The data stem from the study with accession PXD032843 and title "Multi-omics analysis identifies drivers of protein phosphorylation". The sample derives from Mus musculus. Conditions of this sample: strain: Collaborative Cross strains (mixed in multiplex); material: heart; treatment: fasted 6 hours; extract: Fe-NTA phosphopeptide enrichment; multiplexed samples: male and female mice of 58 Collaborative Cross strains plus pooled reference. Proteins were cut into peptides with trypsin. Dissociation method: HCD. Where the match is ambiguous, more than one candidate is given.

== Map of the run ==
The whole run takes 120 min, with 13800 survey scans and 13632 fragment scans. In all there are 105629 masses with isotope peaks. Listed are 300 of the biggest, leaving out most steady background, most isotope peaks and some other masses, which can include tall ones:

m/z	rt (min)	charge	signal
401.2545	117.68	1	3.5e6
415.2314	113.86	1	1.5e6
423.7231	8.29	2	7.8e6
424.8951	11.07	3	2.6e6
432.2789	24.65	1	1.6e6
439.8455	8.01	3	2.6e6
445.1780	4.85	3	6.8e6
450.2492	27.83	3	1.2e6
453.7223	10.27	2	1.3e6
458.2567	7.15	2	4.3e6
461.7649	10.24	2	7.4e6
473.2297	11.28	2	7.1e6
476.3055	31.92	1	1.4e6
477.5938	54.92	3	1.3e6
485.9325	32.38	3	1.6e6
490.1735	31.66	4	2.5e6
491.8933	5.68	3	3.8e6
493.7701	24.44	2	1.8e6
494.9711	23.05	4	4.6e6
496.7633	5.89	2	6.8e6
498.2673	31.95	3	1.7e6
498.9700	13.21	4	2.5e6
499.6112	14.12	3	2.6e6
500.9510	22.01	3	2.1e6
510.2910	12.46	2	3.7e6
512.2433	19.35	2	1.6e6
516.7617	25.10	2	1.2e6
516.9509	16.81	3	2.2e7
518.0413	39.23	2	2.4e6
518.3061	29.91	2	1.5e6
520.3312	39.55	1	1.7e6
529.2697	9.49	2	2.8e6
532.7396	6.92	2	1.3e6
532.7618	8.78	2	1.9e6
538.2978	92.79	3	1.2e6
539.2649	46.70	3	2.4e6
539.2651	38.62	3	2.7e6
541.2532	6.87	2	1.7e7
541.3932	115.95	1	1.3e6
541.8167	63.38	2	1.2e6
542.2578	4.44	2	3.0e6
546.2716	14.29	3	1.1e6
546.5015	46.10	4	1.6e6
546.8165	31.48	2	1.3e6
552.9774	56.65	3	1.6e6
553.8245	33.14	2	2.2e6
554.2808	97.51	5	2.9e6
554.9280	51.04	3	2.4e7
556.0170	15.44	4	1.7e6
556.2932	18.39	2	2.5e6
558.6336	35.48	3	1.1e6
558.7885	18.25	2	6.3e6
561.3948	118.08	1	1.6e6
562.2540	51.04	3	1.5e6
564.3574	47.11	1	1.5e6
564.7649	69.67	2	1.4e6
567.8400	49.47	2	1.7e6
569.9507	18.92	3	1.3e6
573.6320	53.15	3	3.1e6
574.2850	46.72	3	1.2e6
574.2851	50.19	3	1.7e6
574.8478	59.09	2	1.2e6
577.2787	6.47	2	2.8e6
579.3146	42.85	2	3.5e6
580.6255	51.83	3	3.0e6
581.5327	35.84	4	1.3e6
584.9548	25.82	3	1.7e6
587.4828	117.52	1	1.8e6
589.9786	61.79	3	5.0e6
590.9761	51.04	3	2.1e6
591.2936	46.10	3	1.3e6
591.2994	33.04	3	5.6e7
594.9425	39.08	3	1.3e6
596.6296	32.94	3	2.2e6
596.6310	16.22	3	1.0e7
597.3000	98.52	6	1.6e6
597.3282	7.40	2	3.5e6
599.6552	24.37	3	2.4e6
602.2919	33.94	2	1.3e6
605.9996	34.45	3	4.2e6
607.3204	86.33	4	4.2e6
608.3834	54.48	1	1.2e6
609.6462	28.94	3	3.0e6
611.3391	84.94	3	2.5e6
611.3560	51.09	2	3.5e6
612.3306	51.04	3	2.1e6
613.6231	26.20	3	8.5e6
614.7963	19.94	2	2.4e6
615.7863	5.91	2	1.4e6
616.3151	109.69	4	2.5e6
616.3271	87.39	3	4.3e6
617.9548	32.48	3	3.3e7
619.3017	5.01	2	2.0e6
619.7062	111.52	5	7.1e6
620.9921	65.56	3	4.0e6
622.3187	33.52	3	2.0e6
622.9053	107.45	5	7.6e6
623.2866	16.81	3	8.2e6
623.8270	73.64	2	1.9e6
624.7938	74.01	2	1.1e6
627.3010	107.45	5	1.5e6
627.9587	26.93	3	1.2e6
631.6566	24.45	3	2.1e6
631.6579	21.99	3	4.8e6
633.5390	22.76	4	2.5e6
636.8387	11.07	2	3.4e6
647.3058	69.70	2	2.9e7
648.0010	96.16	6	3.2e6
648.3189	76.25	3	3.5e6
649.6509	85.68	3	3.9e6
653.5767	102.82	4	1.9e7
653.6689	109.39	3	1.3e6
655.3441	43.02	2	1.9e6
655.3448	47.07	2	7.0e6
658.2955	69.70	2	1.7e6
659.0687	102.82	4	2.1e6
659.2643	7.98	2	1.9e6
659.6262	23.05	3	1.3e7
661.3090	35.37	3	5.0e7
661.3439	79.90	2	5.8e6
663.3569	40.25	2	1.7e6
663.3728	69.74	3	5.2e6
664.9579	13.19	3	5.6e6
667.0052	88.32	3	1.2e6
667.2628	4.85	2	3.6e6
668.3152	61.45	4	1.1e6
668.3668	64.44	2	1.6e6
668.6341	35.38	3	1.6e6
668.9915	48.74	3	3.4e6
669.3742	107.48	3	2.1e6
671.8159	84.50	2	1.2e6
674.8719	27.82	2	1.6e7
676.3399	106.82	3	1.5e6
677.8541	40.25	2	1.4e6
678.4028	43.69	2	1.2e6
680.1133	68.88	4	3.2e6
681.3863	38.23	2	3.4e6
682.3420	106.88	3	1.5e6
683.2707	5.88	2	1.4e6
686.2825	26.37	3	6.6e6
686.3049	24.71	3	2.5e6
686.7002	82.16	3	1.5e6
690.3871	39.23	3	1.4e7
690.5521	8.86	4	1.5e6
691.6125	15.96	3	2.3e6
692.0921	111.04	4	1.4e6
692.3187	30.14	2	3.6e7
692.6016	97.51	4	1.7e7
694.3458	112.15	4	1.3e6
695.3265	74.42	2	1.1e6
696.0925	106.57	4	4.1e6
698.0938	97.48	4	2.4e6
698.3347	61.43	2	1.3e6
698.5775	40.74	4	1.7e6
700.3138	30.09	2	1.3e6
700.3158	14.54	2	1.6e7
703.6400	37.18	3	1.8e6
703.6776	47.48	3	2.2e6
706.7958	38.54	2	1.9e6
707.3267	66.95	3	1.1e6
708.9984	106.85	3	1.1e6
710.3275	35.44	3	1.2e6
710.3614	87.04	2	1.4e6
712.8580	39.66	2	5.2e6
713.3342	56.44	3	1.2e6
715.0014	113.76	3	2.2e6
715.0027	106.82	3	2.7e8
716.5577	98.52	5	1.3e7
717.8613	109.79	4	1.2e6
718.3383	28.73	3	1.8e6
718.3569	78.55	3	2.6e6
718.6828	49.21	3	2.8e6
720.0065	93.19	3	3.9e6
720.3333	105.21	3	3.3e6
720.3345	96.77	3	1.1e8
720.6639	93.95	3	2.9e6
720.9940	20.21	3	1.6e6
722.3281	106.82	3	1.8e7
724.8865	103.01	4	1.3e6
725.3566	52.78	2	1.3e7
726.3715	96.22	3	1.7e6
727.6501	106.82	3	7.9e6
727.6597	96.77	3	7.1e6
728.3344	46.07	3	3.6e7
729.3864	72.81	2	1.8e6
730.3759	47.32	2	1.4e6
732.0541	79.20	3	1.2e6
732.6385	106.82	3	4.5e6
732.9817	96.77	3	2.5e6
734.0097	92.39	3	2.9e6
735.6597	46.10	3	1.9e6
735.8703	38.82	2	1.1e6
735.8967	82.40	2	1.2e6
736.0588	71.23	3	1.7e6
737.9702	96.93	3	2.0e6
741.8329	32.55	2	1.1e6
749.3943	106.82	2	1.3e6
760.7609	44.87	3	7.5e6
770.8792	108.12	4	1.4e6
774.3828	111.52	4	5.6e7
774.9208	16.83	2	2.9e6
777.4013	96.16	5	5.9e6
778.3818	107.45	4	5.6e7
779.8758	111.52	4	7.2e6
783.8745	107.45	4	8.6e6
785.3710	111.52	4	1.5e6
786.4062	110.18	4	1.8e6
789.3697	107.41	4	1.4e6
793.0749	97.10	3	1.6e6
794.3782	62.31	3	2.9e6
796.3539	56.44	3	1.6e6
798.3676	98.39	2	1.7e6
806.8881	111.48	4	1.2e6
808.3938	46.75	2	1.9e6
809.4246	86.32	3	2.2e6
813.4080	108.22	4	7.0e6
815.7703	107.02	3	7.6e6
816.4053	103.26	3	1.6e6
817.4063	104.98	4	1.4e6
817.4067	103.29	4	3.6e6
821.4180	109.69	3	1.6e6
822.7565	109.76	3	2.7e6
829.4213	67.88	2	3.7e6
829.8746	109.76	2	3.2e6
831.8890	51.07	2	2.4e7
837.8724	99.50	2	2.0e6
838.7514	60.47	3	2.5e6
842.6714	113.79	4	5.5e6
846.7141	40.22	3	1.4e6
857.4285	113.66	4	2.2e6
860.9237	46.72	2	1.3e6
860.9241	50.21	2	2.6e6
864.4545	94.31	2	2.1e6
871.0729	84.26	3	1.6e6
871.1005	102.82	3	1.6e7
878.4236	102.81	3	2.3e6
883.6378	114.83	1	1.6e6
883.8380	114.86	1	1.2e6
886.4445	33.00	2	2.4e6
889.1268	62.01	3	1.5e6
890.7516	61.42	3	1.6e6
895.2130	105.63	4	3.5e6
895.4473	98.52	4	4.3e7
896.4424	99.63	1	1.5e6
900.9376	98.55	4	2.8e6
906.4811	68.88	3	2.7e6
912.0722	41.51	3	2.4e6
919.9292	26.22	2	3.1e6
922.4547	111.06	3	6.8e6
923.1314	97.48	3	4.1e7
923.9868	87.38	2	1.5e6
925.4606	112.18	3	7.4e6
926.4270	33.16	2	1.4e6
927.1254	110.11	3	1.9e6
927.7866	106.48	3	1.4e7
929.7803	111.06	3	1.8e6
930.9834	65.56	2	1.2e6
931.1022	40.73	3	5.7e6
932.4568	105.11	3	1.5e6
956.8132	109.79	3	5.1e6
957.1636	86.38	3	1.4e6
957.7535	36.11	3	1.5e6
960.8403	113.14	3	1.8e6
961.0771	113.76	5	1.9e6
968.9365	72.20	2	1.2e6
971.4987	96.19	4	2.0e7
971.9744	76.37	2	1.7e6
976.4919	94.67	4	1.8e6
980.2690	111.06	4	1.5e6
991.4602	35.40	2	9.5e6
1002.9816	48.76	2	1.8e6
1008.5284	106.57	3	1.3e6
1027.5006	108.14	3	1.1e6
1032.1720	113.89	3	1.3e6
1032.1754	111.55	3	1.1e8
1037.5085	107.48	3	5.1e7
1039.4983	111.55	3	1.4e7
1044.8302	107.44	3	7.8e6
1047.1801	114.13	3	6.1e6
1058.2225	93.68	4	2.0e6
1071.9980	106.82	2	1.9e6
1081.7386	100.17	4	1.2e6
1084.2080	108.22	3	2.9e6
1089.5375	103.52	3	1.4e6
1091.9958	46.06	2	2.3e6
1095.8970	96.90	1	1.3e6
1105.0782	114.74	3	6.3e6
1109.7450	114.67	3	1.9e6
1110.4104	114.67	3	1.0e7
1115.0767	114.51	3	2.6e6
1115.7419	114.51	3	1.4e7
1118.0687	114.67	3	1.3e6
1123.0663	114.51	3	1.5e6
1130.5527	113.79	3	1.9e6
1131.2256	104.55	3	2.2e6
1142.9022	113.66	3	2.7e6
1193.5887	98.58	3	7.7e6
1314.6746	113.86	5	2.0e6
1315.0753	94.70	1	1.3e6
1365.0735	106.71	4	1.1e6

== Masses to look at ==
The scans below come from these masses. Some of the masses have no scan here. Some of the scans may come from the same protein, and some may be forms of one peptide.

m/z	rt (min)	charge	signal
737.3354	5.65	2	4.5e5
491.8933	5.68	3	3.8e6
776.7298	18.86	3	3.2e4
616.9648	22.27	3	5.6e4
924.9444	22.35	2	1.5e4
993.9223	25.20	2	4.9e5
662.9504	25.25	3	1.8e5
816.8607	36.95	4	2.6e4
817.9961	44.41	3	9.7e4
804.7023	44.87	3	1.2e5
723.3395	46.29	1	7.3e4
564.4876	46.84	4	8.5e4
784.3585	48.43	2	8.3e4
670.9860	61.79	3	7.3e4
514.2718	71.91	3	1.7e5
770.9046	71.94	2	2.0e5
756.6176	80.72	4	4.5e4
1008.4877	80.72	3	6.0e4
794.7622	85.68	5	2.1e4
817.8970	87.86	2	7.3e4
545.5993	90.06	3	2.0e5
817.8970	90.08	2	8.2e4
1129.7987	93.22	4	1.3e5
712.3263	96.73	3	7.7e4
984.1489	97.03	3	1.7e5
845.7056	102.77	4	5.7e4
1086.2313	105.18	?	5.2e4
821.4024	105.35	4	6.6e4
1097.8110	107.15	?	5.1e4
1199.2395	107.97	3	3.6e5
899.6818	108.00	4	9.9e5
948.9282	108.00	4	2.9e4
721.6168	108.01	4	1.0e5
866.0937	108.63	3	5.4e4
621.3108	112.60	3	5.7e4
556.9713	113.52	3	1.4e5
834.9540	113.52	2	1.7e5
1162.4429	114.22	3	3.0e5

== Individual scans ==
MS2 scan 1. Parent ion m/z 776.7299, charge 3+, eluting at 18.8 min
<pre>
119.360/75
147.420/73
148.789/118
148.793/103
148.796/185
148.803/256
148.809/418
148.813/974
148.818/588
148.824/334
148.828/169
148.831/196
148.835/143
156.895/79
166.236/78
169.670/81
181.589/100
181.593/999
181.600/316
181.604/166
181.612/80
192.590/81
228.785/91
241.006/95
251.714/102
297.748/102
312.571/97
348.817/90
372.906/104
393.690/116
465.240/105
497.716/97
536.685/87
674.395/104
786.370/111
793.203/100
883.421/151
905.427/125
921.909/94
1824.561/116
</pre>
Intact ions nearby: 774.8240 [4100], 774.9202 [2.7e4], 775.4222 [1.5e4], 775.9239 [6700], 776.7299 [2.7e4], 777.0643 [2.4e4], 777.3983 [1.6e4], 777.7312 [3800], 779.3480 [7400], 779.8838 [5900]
Leading candidate: [TMTpro]-K[TMTpro]ASGPS[Phospho]TQPPPSSDGAR
Est. probability: 0.25
Runners-up: [TMTpro]-K[TMTpro]AS[Phospho]GPSTQPPPSSDGAR (confidence 0.20); [TMTpro]-K[TMTpro]ASGPST[Phospho]QPPPSSDGAR (confidence 0.10); none of these (confidence 0.45)
Same sequence; the site is what is uncertain.
Protein: Inactive phospholipid phosphatase 7 (Plpp7, Q91WB2), if the peptide is right
Peak labels (first sequence): {"393.690": "y8(2+)", "674.395": "b8-H3PO4(2+)", "786.370": "y8", "883.421": "y9"}

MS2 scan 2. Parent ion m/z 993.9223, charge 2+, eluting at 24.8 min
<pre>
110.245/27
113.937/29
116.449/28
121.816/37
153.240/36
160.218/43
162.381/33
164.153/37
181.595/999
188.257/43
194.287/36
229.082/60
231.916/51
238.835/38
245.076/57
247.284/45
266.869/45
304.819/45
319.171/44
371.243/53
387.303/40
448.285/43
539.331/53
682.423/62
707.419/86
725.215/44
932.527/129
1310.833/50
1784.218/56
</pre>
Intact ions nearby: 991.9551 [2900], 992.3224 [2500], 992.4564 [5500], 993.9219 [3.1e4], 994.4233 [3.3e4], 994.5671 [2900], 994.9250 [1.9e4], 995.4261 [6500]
Leading candidate: [Acetyl]-ADESS[Phospho]DAAGEPQPAPAPVR
Est. probability: 0.50
Runners-up: [Acetyl]-ADES[Phospho]SDAAGEPQPAPAPVR (confidence 0.40)
Same sequence; the site is what is uncertain.
Protein: Troponin I, cardiac muscle (Tnni3, P48787)
Peak labels (first sequence): {"229.082": "b2", "371.243": "y3", "539.331": "y5", "707.419": "y7", "932.527": "y9"}

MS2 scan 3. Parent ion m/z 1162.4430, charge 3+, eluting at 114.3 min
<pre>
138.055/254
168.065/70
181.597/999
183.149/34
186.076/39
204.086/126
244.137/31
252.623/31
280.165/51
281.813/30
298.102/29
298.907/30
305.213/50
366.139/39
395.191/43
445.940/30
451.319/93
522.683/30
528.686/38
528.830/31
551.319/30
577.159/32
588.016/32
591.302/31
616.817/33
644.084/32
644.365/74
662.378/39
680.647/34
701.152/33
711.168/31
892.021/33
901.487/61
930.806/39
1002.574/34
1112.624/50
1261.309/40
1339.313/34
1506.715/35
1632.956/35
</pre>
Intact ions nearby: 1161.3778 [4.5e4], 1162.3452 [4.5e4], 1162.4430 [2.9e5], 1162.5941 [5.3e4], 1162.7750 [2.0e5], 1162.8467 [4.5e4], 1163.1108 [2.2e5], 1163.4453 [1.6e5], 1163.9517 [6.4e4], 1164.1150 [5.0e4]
Leading candidate: [TMTpro]-GRPWAGATWSGGGSS[Phospho]C[Carbamidomethyl]C[Carbamidomethyl]WTC[Carbamidomethyl]C[Carbamidomethyl]AC[Carbamidomethyl]WS[Phospho]R
Est. probability: 0.10
Runners-up: [TMTpro]-GRPWAGATWSGGGS[Phospho]SC[Carbamidomethyl]C[Carbamidomethyl]WTC[Carbamidomethyl]C[Carbamidomethyl]AC[Carbamidomethyl]WS[Phospho]R (confidence 0.10); [TMTpro]-GRPWAGATWS[Phospho]GGGSSC[Carbamidomethyl]C[Carbamidomethyl]WTC[Carbamidomethyl]C[Carbamidomethyl]AC[Carbamidomethyl]WS[Phospho]R (confidence 0.10); [TMTpro]-GRPWAGATWSGGGSSC[Carbamidomethyl]C[Carbamidomethyl]WT[Phospho]C[Carbamidomethyl]C[Carbamidomethyl]AC[Carbamidomethyl]WS[Phospho]R (confidence 0.05); none of these (confidence 0.65)
Same sequence; the site is what is uncertain.
Protein: Phospholipid phosphatase 2 (Plpp2, Q05DC4), if the peptide is right
Peak labels (first sequence): {"244.137": "y2-H3PO4", "305.213": "tag ion", "551.319": "b8(2+)"}

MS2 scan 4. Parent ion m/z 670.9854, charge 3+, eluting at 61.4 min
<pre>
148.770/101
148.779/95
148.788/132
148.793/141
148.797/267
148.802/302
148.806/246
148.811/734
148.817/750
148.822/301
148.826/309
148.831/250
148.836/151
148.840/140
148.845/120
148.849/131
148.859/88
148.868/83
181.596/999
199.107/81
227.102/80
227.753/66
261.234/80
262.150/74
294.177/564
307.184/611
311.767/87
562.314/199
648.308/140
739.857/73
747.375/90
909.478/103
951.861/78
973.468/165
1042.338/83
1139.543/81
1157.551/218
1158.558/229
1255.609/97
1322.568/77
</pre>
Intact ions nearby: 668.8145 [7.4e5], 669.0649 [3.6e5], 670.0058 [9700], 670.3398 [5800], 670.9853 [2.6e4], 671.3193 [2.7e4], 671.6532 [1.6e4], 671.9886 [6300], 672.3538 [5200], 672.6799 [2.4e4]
Leading candidate: [TMTpro]-STS[Phospho]PPPSPEVWAESR
Est. probability: 0.65
Runners-up: [TMTpro]-ST[Phospho]SPPPSPEVWAESR (confidence 0.10); [TMTpro]-S[Phospho]TSPPPSPEVWAESR (confidence 0.10); none of these (confidence 0.15)
Same sequence; the site is what is uncertain.
Protein: Dematin (Dmtn, Q9WV69)
Peak labels (first sequence): {"262.150": "y2", "562.314": "b3-H3PO4", "648.308": "y5", "747.375": "y6", "973.468": "y8", "1139.543": "y10-H2O", "1157.551": "y10", "1158.558": "y10+i"}

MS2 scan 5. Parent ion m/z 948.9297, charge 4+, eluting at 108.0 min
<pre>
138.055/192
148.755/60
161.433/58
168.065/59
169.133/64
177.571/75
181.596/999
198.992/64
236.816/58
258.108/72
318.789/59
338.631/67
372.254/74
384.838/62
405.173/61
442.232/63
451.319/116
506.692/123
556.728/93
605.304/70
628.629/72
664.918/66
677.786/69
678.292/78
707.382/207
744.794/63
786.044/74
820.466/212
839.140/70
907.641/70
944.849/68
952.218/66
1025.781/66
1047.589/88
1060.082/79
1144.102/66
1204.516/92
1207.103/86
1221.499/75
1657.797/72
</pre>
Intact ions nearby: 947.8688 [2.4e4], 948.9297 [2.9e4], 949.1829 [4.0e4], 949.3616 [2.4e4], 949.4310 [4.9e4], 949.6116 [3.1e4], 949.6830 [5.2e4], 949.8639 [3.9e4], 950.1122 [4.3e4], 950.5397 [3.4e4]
Leading candidate: [Acetyl]-GDMRDHEEVLEIPDRDS[Phospho]EEELENIIGQIAYR
Est. probability: 0.60
Runners-up: none of these (confidence 0.40)
Protein: Band 3 anion transport protein (Slc4a1, P04919), if the peptide is right
Peak labels: {"506.692": "b8(2+)", "707.382": "y6", "820.466": "y7", "1047.589": "y9"}

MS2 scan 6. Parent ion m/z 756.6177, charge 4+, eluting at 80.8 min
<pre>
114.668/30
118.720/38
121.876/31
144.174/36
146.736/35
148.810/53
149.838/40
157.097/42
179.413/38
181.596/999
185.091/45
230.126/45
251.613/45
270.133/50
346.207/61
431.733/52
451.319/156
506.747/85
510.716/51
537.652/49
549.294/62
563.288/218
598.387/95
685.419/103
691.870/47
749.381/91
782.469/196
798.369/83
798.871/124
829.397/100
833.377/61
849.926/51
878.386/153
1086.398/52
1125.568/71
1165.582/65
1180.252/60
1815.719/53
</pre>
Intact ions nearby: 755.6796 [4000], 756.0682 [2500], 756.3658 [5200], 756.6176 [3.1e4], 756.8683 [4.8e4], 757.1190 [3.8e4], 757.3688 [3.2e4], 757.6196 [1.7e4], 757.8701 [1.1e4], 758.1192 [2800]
Leading candidate: [TMTpro]-RQS[Phospho]QQLPEEDC[Carbamidomethyl]MQLNPSFK[TMTpro]
Est. probability: 0.99
Runners-up: none in contention
Protein: Inactive phospholipid phosphatase 7 (Plpp7, Q91WB2)
Peak labels: {"451.319": "y1", "506.747": "b5(2+)", "563.288": "b6(2+)", "598.387": "y2", "685.419": "y3", "691.870": "b9-H3PO4(2+)", "749.381": "b10-H3PO4(2+)", "782.469": "y4", "798.369": "b10(2+)", "798.871": "b10(2+)+i", "829.397": "b11-H3PO4(2+)", "878.386": "b11(2+)", "1125.568": "b6"}

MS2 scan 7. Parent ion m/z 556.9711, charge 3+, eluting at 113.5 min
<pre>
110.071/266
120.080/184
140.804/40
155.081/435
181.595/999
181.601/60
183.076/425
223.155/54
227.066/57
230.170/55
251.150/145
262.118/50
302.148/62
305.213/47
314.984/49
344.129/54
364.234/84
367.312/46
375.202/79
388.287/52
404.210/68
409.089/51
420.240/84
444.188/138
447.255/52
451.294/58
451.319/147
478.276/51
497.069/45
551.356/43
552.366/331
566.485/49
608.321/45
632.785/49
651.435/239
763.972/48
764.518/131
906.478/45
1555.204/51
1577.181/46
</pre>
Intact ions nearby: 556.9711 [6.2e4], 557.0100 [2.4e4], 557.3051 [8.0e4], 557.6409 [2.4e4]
Leading candidate: [Acetyl]-S[Phospho]AFNLLHLVTK[TMTpro]
Est. probability: 0.99
Runners-up: none in contention
Protein: Methionine-R-sulfoxide reductase B3, mitochondrial (Msrb3, Q8BU85)
Peak labels: {"110.071": "immonium H", "120.080": "immonium F", "183.076": "b2-H3PO4", "305.213": "tag ion", "364.234": "internal-LLH", "375.202": "internal-FNL", "404.210": "b7-H3PO4(2+)", "444.188": "b4-H3PO4", "451.294": "y5(2+)", "451.319": "y1", "478.276": "internal-NLLH", "552.366": "y2", "651.435": "y3", "764.518": "y4"}

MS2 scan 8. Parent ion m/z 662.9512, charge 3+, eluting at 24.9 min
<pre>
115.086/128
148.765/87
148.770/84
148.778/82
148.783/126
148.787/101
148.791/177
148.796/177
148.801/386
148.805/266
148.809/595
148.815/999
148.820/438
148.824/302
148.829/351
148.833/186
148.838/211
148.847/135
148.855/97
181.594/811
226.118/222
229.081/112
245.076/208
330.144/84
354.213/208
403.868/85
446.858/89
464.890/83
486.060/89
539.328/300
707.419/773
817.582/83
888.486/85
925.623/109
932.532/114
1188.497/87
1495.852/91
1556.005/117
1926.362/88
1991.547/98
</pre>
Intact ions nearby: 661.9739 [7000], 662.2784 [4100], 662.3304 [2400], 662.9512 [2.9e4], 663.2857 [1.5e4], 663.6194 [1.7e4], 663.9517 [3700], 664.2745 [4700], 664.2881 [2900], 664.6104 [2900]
Leading candidate: [Acetyl]-ADES[Phospho]SDAAGEPQPAPAPVR
Est. probability: 0.30
Runners-up: [Acetyl]-ADESS[Phospho]DAAGEPQPAPAPVR (confidence 0.25); none of these (confidence 0.45)
Same sequence; the site is what is uncertain.
Protein: Troponin I, cardiac muscle (Tnni3, P48787), if the peptide is right
Peak labels (first sequence): {"229.081": "b2", "354.213": "y7(2+)", "539.328": "y5", "707.419": "y7", "932.532": "y9"}

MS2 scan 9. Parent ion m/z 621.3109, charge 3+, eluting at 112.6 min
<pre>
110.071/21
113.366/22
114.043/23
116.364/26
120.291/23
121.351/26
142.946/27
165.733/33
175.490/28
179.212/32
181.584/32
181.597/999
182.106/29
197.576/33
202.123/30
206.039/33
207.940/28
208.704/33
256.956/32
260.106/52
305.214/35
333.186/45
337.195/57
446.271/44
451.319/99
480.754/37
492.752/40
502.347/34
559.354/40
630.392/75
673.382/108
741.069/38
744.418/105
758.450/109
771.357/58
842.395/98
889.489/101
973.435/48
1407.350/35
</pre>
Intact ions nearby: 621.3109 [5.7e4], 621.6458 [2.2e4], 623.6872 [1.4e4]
Leading candidate: [TMTpro]-IS[Phospho]ADAMMQALLGTR
Est. probability: 0.99
Runners-up: none in contention
Protein: Troponin I, cardiac muscle (Tnni3, P48787)
Peak labels: {"305.214": "tag ion", "333.186": "y3", "446.271": "y4", "559.354": "y5", "630.392": "y6", "673.382": "b4-H3PO4", "744.418": "b5-H3PO4", "758.450": "y7", "771.357": "b4", "842.395": "b5", "889.489": "y8", "973.435": "b6"}

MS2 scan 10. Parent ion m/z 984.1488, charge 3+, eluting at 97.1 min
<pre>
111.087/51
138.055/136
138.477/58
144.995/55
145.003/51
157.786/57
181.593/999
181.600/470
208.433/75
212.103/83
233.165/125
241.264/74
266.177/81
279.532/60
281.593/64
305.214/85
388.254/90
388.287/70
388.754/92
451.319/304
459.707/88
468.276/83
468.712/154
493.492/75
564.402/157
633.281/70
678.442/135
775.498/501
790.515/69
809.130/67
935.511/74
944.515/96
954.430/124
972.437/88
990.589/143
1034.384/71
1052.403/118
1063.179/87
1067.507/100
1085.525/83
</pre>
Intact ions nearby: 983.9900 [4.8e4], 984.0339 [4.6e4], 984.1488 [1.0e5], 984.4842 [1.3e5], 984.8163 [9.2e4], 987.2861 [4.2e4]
Leading candidate: [TMTpro]-YSS[Phospho]C[Carbamidomethyl]STIFLDDSTVSQPNLK[TMTpro]
Est. probability: 0.30
Runners-up: [TMTpro]-YS[Phospho]SC[Carbamidomethyl]STIFLDDSTVSQPNLK[TMTpro] (confidence 0.30); [TMTpro]-YSSC[Carbamidomethyl]S[Phospho]TIFLDDSTVSQPNLK[TMTpro] (confidence 0.20); [TMTpro]-YSSC[Carbamidomethyl]ST[Phospho]IFLDDSTVSQPNLK[TMTpro] (confidence 0.05)
Same sequence; the site is what is uncertain.
Protein: Cyclin-Y (Ccny, Q8BGU5)
Peak labels (first sequence): {"305.214": "tag ion", "388.254": "y4(2+)", "451.319": "y1", "468.276": "b1", "564.402": "y2", "678.442": "y3", "775.498": "y4", "972.437": "b6-H3PO4", "990.589": "y6", "1052.403": "b6-H2O", "1085.525": "b7-H3PO4"}

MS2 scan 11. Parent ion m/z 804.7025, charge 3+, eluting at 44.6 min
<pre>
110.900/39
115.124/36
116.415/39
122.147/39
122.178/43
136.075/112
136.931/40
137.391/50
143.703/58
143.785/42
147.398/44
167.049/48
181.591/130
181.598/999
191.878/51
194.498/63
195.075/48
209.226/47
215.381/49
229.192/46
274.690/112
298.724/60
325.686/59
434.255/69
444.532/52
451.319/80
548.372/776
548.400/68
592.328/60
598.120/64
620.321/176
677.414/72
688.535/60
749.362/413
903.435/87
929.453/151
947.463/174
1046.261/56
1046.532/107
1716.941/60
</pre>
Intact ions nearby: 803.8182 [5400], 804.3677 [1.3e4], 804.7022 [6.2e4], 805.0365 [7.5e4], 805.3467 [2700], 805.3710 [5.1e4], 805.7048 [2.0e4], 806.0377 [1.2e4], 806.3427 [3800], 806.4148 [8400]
Leading candidate: [TMTpro]-EGEEPTVYS[Phospho]DDEEPK[TMTpro]
Est. probability: 0.70
Runners-up: [TMTpro]-EGEEPTVY[Phospho]SDDEEPK[TMTpro] (confidence 0.30)
Same sequence; the site is what is uncertain.
Protein: Membrane-associated progesterone receptor component 1 (Pgrmc1, O55022)
Peak labels (first sequence): {"136.075": "immonium Y", "274.690": "y2(2+)", "434.255": "b1", "451.319": "y1", "548.372": "y2", "592.328": "a3", "620.321": "b3", "677.414": "y3", "749.362": "b4", "929.453": "b6-H2O", "947.463": "b6", "1046.532": "b7"}

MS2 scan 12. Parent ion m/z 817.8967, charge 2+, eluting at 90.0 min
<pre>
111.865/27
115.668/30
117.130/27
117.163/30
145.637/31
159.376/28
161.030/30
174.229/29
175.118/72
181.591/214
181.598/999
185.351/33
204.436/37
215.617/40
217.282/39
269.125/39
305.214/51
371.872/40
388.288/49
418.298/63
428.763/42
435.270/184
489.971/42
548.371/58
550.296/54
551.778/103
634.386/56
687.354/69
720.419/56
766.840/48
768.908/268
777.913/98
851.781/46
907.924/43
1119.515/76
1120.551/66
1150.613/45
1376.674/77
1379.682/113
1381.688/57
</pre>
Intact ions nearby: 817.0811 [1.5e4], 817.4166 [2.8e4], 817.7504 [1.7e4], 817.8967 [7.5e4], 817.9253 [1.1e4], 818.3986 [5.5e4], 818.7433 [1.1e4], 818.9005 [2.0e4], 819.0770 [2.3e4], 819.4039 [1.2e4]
Leading candidate: [TMTpro]-IFS[Phospho]SEHDIFR
Est. probability: 0.85
Runners-up: [TMTpro]-IFSS[Phospho]EHDIFR (confidence 0.15)
Same sequence; the site is what is uncertain.
Protein: Long-chain specific acyl-CoA dehydrogenase, mitochondrial (Acadl, P51174)
Peak labels (first sequence): {"175.118": "y1", "305.214": "tag ion", "418.298": "b1", "435.270": "y3", "550.296": "y4", "551.778": "b7-H3PO4(2+)", "634.386": "b3-H3PO4", "687.354": "y5", "768.908": "precursor-H3PO4(2+)", "1119.515": "y9-H3PO4"}

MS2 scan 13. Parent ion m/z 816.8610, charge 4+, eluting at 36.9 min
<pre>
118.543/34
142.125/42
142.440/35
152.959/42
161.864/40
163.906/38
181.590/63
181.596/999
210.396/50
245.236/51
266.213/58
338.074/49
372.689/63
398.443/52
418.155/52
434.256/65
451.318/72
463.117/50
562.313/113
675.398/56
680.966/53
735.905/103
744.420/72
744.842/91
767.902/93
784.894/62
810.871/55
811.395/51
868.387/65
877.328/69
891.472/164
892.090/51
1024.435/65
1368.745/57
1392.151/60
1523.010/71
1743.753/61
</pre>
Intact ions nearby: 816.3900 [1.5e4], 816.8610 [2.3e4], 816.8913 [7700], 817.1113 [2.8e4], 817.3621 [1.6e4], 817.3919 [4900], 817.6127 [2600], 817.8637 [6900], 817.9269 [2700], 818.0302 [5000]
Leading candidate: [TMTpro]-EQLSEVEGS[Phospho]GEDDQGDDHSESAQK[TMTpro]
Est. probability: 0.80
Runners-up: none of these (confidence 0.20)
Protein: Ubiquitin carboxyl-terminal hydrolase 4 (Usp4, P35123), if the peptide is right
Peak labels: {"434.256": "b1", "451.318": "y1", "562.313": "b2", "675.398": "b3", "744.420": "b4-H2O", "744.842": "y11-NH3(2+)", "810.871": "y12(2+)", "868.387": "y13(2+)", "891.472": "b5", "1024.435": "y17-H3PO4(2+)"}

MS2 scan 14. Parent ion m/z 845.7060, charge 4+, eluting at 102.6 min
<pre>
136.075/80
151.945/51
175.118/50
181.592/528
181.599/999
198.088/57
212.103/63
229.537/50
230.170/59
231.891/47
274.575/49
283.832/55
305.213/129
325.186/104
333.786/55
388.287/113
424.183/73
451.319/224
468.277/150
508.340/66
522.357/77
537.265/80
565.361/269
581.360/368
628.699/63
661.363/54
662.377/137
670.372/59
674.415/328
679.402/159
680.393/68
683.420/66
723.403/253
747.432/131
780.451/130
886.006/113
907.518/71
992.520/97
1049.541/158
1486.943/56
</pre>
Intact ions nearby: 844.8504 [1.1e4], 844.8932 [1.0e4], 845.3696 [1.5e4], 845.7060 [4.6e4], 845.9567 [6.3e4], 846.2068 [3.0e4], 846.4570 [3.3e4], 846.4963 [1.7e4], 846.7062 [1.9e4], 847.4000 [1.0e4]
Leading candidate: [TMTpro]-YLPS[Phospho]PAK[TMTpro]PDPNLYNTLDLNGGK[TMTpro]
Est. probability: 0.99
Runners-up: none in contention
Protein: Band 3 anion transport protein (Slc4a1, P04919)
Peak labels: {"136.075": "immonium Y", "212.103": "internal-PN", "305.213": "tag ion", "325.186": "internal-PNL", "424.183": "internal-PDPN", "451.319": "y1", "468.277": "b1", "508.340": "y2", "537.265": "internal-PDPNL", "565.361": "y3", "581.360": "b2", "662.377": "y4-NH3", "674.415": "b7-H3PO4(2+)", "679.402": "y4", "723.403": "b7(2+)", "747.432": "b4-H3PO4", "780.451": "b9-H3PO4(2+)", "886.006": "b11-H3PO4(2+)", "907.518": "y6"}

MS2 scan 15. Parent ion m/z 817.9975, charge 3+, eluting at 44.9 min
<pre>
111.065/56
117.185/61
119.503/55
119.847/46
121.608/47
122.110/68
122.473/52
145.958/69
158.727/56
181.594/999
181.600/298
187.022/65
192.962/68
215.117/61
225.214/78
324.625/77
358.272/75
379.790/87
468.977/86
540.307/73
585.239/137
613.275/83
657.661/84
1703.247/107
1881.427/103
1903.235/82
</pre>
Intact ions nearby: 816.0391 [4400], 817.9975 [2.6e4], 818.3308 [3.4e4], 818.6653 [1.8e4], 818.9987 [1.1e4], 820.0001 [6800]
Leading candidate: unidentified

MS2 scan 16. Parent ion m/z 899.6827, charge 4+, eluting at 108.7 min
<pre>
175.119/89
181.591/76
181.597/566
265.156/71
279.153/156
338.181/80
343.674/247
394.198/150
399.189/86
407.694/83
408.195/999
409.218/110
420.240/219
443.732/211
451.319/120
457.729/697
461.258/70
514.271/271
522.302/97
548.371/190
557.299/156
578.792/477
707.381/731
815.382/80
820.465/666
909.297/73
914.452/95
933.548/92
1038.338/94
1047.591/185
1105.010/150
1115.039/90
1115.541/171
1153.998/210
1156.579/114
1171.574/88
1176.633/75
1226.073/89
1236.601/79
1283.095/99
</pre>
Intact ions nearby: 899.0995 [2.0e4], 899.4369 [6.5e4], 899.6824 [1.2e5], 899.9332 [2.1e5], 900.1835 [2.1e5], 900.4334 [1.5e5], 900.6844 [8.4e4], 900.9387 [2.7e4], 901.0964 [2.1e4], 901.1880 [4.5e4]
Leading candidate: [TMTpro]-DHEEVLEIPDRDS[Phospho]EEELENIIGQIAYR
Est. probability: 0.99
Runners-up: none in contention
Protein: Band 3 anion transport protein (Slc4a1, P04919)
Peak labels: {"175.119": "y1", "279.153": "b2(2+)", "338.181": "y2", "343.674": "b3(2+)", "399.189": "b4-H2O(2+)", "408.195": "b4(2+)", "409.218": "y3", "420.240": "b1", "457.729": "b5(2+)", "514.271": "b6(2+)", "522.302": "y4", "557.299": "b2", "578.792": "b7(2+)", "707.381": "y6", "815.382": "b4", "820.465": "y7", "914.452": "b5", "933.548": "y8", "1047.591": "y9", "1105.010": "b16-H3PO4(2+)", "1115.039": "y19-H3PO4(2+)", "1115.541": "y19-H3PO4(2+)+i", "1153.998": "b16(2+)", "1156.579": "b7", "1171.574": "y20-H3PO4(2+)", "1176.633": "y10", "1226.073": "b18-H3PO4(2+)", "1283.095": "b19-H3PO4(2+)"}

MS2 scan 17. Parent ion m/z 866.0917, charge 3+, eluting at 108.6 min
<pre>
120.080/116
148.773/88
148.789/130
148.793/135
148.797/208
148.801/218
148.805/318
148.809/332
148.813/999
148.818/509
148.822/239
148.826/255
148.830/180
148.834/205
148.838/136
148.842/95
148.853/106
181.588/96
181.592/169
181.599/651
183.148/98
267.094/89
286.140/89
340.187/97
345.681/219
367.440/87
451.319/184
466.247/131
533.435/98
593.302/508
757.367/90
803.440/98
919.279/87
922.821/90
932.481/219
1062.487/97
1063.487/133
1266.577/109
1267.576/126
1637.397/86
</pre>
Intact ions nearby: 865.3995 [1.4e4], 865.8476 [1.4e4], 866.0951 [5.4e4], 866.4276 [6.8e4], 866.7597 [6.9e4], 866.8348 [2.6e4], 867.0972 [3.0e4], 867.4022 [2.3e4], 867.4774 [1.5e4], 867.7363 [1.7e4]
Leading candidate: [TMTpro]-C[Carbamidomethyl]QPLELDGLGFEELQDLC[Carbamidomethyl]R
Est. probability: 0.90
Runners-up: none in contention
Protein: Troponin I, cardiac muscle (Tnni3, P48787)
Peak labels: {"120.080": "immonium F", "593.302": "b2", "803.440": "b4", "932.481": "b5", "1062.487": "y8", "1266.577": "y10", "1267.576": "y10+i"}

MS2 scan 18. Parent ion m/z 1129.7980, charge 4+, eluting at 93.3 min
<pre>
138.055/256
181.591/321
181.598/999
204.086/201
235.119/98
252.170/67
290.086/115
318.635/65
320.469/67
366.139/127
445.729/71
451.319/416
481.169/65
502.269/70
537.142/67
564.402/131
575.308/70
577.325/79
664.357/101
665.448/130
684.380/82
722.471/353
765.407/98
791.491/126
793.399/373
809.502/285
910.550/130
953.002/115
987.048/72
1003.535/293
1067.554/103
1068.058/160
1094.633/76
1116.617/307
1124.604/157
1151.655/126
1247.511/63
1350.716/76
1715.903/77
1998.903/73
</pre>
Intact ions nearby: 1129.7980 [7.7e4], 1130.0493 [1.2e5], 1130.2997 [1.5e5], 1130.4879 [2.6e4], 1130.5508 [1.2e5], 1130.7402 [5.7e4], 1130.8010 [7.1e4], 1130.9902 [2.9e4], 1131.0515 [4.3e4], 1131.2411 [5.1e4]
Leading candidate: [TMTpro]-SGGASEPLLPHQPSLETQLYC[Carbamidomethyl]GQAEGGS[Phospho]EGPSTSGTLK[TMTpro]
Est. probability: 0.70
Runners-up: [TMTpro]-SGGASEPLLPHQPSLETQLY[Phospho]C[Carbamidomethyl]GQAEGGSEGPSTSGTLK[TMTpro] (confidence 0.10); [TMTpro]-SGGASEPLLPHQPSLET[Phospho]QLYC[Carbamidomethyl]GQAEGGSEGPSTSGTLK[TMTpro] (confidence 0.05)
Same sequence; the site is what is uncertain.
Protein: Band 3 anion transport protein (Slc4a1, P04919)
Peak labels (first sequence): {"235.119": "internal-PH", "451.319": "y1", "564.402": "y2", "577.325": "b4", "664.357": "b5", "665.448": "y3", "722.471": "y4", "765.407": "a6", "791.491": "y5-H2O", "793.399": "b6", "809.502": "y5", "910.550": "y6", "953.002": "b16(2+)", "1003.535": "b8", "1067.554": "b18(2+)", "1068.058": "b18(2+)+i", "1094.633": "y8", "1116.617": "b9", "1151.655": "y9"}

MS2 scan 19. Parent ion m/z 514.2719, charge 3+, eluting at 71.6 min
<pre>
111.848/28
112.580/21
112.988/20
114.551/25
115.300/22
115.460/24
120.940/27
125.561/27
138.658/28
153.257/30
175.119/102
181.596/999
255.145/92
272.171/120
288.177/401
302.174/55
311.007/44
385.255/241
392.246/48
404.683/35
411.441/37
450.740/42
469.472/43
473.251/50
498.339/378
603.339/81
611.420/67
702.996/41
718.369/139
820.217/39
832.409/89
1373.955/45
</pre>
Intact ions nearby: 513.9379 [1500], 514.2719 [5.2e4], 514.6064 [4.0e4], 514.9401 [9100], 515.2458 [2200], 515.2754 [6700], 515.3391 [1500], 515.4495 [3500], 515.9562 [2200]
Leading candidate: [TMTpro]-SAS[Phospho]ADNLILPR
Est. probability: 0.98
Runners-up: none in contention
Protein: Cyclin-Y (Ccny, Q8BGU5)
Peak labels: {"175.119": "y1", "255.145": "y2-NH3", "272.171": "y2", "385.255": "y3", "392.246": "b1", "498.339": "y4", "603.339": "b4-H3PO4", "611.420": "y5", "718.369": "b5-H3PO4", "832.409": "b6-H3PO4"}

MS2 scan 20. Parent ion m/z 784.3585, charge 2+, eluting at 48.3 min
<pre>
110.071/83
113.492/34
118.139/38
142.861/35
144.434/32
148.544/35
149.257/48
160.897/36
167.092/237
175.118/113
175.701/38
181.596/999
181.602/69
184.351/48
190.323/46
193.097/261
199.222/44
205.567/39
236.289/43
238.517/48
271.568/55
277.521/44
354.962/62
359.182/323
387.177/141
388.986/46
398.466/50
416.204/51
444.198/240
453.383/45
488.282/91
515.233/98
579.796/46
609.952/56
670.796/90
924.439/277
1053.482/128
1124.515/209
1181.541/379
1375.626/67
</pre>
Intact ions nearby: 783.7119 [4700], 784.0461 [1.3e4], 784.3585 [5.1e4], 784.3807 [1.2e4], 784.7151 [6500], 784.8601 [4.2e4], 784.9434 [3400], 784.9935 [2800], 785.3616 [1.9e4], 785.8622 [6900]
Leading candidate: unidentified

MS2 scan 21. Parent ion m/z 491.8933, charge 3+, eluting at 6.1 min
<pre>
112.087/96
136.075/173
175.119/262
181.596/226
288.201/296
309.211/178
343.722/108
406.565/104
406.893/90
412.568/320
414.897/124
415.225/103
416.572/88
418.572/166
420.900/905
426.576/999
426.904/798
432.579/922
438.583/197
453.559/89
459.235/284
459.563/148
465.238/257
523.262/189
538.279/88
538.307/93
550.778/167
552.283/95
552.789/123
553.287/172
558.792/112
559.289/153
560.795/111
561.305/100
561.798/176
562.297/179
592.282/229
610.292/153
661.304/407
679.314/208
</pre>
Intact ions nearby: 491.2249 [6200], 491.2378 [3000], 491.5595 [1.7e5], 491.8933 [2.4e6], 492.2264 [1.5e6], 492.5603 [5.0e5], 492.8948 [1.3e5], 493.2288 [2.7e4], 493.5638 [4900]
Leading candidate: [TMTpro]-RRS[Phospho]S[Phospho]ANYR
Est. probability: 0.90
Runners-up: none in contention
Protein: Troponin I, cardiac muscle (Tnni3, P48787)
Peak labels: {"112.087": "immonium R-NH3", "136.075": "immonium Y", "175.119": "y1", "309.211": "b2(2+)", "343.722": "b3-H3PO4(2+)", "459.235": "precursor-H3PO4(3+)", "523.262": "y4", "592.282": "y5-H3PO4"}

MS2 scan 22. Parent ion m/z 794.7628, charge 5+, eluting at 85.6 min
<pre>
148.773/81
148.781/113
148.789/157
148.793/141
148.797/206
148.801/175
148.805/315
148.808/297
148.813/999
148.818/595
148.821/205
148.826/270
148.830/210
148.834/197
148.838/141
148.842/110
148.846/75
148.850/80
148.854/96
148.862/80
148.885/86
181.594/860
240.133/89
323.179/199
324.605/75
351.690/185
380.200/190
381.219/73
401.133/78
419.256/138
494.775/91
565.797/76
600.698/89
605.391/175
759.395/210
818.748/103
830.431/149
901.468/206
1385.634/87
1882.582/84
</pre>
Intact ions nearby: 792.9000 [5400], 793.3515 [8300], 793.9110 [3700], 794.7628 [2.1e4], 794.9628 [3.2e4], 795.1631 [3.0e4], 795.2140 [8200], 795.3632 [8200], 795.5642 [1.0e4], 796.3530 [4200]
Leading candidate: [TMTpro]-GGPEGGAAPAAPC[Carbamidomethyl]AAGSGPADTEMEEVFDHGS[Phospho]PGK[TMTpro]
Est. probability: 0.60
Runners-up: none of these (confidence 0.40)
Protein: SWI/SNF-related matrix-associated actin-dependent regulator of chromatin subfamily A member 5 (Smarca5, Q91ZW3), if the peptide is right
Peak labels: {"419.256": "b2", "565.797": "y8-H3PO4(2+)", "605.391": "y3", "759.395": "b6", "830.431": "b7", "901.468": "b8"}

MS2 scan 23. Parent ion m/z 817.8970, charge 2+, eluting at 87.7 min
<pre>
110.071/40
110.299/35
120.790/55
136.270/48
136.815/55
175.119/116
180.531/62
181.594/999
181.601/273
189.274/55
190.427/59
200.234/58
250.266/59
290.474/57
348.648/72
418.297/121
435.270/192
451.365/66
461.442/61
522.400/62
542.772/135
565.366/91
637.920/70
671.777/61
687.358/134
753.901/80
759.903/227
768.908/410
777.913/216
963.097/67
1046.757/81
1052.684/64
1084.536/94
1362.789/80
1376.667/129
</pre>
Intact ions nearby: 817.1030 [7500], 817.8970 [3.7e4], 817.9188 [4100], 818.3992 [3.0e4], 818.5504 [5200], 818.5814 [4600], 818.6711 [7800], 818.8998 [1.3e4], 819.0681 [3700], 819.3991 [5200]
The same precursor as scan 12, but 2 min earlier. The peaks in common include that scan's b1, y1, y3 and y5.
Leading candidate: [TMTpro]-IFS[Phospho]SEHDIFR
Est. probability: 0.55
Runners-up: [TMTpro]-IFSS[Phospho]EHDIFR (confidence 0.45)
Same sequence; the site is what is uncertain.
Protein: Long-chain specific acyl-CoA dehydrogenase, mitochondrial (Acadl, P51174)
Peak labels (first sequence): {"110.071": "immonium H", "175.119": "y1", "418.297": "b1", "435.270": "y3", "565.366": "b2", "687.358": "y5", "768.908": "precursor-H3PO4(2+)"}

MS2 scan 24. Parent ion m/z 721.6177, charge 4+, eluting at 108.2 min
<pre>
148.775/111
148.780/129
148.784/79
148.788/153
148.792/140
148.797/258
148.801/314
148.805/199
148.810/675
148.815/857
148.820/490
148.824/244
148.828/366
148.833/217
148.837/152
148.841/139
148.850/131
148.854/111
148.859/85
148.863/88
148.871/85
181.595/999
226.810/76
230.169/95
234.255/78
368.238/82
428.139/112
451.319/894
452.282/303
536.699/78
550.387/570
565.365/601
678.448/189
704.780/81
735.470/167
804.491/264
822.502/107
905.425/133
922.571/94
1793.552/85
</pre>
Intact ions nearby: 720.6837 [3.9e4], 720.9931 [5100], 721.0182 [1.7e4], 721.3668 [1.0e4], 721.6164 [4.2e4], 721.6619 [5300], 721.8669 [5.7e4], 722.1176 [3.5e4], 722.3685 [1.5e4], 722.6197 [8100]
Leading candidate: [TMTpro]-FIIGSVSEDNSEDEIS[Phospho]NLVK[TMTpro]
Est. probability: 0.40
Runners-up: [TMTpro]-FIIGSVS[Phospho]EDNSEDEISNLVK[TMTpro] (confidence 0.30); [TMTpro]-FIIGSVSEDNS[Phospho]EDEISNLVK[TMTpro] (confidence 0.15); none of these (confidence 0.15)
Same sequence; the site is what is uncertain.
Protein: Acetyl-CoA carboxylase 1 (Acaca, Q5SWU9)
Peak labels (first sequence): {"451.319": "y1", "452.282": "b1", "550.387": "y2", "565.365": "b2", "678.448": "b3", "735.470": "b4", "804.491": "b5-H2O", "822.502": "b5"}

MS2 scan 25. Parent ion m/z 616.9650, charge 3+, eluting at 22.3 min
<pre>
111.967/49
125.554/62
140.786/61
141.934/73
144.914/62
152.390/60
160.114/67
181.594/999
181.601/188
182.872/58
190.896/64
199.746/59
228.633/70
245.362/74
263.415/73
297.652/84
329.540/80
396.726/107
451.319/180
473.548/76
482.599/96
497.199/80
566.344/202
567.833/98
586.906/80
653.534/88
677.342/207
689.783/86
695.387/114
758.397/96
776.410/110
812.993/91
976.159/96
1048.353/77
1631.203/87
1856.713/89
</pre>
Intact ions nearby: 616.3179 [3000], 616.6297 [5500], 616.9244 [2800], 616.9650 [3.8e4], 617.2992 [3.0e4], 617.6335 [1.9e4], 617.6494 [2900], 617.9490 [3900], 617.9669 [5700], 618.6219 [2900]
Leading candidate: [TMTpro]-EENVNS[Phospho]PEDK[TMTpro]
Est. probability: 0.99
Runners-up: none in contention
Protein: Transcriptional regulator ATRX (Atrx, Q61687)
Peak labels: {"396.726": "y4(2+)", "451.319": "y1", "566.344": "y2", "677.342": "b3", "695.387": "y3", "758.397": "b4-H2O", "776.410": "b4"}

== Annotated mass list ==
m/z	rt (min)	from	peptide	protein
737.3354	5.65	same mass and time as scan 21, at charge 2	[TMTpro]-RRS[Phospho]S[Phospho]ANYR	Tnni3
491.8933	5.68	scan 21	[TMTpro]-RRS[Phospho]S[Phospho]ANYR	Tnni3
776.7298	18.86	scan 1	[TMTpro]-K[TMTpro]ASGPS[Phospho]TQPPPSSDGAR (only a guess)	Plpp7, if the peptide is right
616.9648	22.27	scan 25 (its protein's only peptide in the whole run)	[TMTpro]-EENVNS[Phospho]PEDK[TMTpro]	Atrx (rests on one peptide)
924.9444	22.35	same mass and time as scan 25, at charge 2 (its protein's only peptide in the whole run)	[TMTpro]-EENVNS[Phospho]PEDK[TMTpro]	Atrx (rests on one peptide)
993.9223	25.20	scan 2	[Acetyl]-ADESS[Phospho]DAAGEPQPAPAPVR (site uncertain)	Tnni3
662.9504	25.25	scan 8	[Acetyl]-ADES[Phospho]SDAAGEPQPAPAPVR (only a guess)	Tnni3, if the peptide is right
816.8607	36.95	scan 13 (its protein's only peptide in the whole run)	[TMTpro]-EQLSEVEGS[Phospho]GEDDQGDDHSESAQK[TMTpro] (uncertain)	Usp4, if the peptide is right (rests on one peptide)
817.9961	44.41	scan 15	no label	-
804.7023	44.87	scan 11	[TMTpro]-EGEEPTVYS[Phospho]DDEEPK[TMTpro] (site uncertain)	Pgrmc1
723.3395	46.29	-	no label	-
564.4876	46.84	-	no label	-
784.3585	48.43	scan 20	no label	-
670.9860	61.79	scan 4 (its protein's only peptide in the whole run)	[TMTpro]-STS[Phospho]PPPSPEVWAESR (site uncertain)	Dmtn (rests on one peptide)
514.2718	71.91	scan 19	[TMTpro]-SAS[Phospho]ADNLILPR	Ccny
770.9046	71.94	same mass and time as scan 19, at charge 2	[TMTpro]-SAS[Phospho]ADNLILPR	Ccny
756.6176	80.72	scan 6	[TMTpro]-RQS[Phospho]QQLPEEDC[Carbamidomethyl]MQLNPSFK[TMTpro]	Plpp7
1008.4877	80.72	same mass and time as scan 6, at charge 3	[TMTpro]-RQS[Phospho]QQLPEEDC[Carbamidomethyl]MQLNPSFK[TMTpro]	Plpp7
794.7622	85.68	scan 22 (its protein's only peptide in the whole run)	[TMTpro]-GGPEGGAAPAAPC[Carbamidomethyl]AAGSGPADTEMEEVFDHGS[Phospho]PGK[TMTpro] (uncertain)	Smarca5, if the peptide is right (rests on one peptide)
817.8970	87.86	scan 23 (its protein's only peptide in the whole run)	[TMTpro]-IFS[Phospho]SEHDIFR (site uncertain)	Acadl (rests on one peptide)
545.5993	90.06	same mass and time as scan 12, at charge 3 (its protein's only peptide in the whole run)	[TMTpro]-IFS[Phospho]SEHDIFR (site uncertain)	Acadl (rests on one peptide)
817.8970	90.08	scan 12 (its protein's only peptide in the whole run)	[TMTpro]-IFS[Phospho]SEHDIFR (site uncertain)	Acadl (rests on one peptide)
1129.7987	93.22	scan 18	[TMTpro]-SGGASEPLLPHQPSLETQLYC[Carbamidomethyl]GQAEGGS[Phospho]EGPSTSGTLK[TMTpro] (site uncertain)	Slc4a1
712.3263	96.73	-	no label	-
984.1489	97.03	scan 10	[TMTpro]-YSS[Phospho]C[Carbamidomethyl]STIFLDDSTVSQPNLK[TMTpro] (site uncertain)	Ccny
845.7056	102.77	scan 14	[TMTpro]-YLPS[Phospho]PAK[TMTpro]PDPNLYNTLDLNGGK[TMTpro]	Slc4a1
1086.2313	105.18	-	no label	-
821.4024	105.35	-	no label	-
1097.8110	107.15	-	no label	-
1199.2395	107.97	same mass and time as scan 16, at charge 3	[TMTpro]-DHEEVLEIPDRDS[Phospho]EEELENIIGQIAYR	Slc4a1
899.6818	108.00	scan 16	[TMTpro]-DHEEVLEIPDRDS[Phospho]EEELENIIGQIAYR	Slc4a1
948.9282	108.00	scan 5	[Acetyl]-GDMRDHEEVLEIPDRDS[Phospho]EEELENIIGQIAYR (uncertain)	Slc4a1, if the peptide is right
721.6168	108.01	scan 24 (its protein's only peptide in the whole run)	[TMTpro]-FIIGSVSEDNSEDEIS[Phospho]NLVK[TMTpro] (site uncertain)	Acaca (rests on one peptide)
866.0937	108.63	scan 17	[TMTpro]-C[Carbamidomethyl]QPLELDGLGFEELQDLC[Carbamidomethyl]R	Tnni3
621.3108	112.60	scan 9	[TMTpro]-IS[Phospho]ADAMMQALLGTR	Tnni3
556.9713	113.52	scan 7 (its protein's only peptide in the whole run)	[Acetyl]-S[Phospho]AFNLLHLVTK[TMTpro]	Msrb3 (rests on one peptide)
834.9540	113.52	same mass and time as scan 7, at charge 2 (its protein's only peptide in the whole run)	[Acetyl]-S[Phospho]AFNLLHLVTK[TMTpro]	Msrb3 (rests on one peptide)
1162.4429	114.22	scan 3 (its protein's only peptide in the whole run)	[TMTpro]-GRPWAGATWSGGGSS[Phospho]C[Carbamidomethyl]C[Carbamidomethyl]WTC[Carbamidomethyl]C[Carbamidomethyl]AC[Carbamidomethyl]WS[Phospho]R (only a guess)	Plpp2, if the peptide is right (rests on one peptide)

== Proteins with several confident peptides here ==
- Scans 2, 9, 17 and 21: 4 peptides of Troponin I, cardiac muscle (Tnni3, P48787). These scans cover residues 2-28, 81-99 and 150-163 of its 211 residues. Scan 8 may belong here too.
- Scans 10 and 19: 2 peptides of Cyclin-Y (Ccny, Q8BGU5). These scans cover residues 98-117 and 324-334 of its 341 residues.
- Scans 14, 16 and 18: 3 peptides of Band 3 anion transport protein (Slc4a1, P04919). These scans cover residues 6-32, 195-232 and 360-381 of its 929 residues. Scan 5 may belong here too.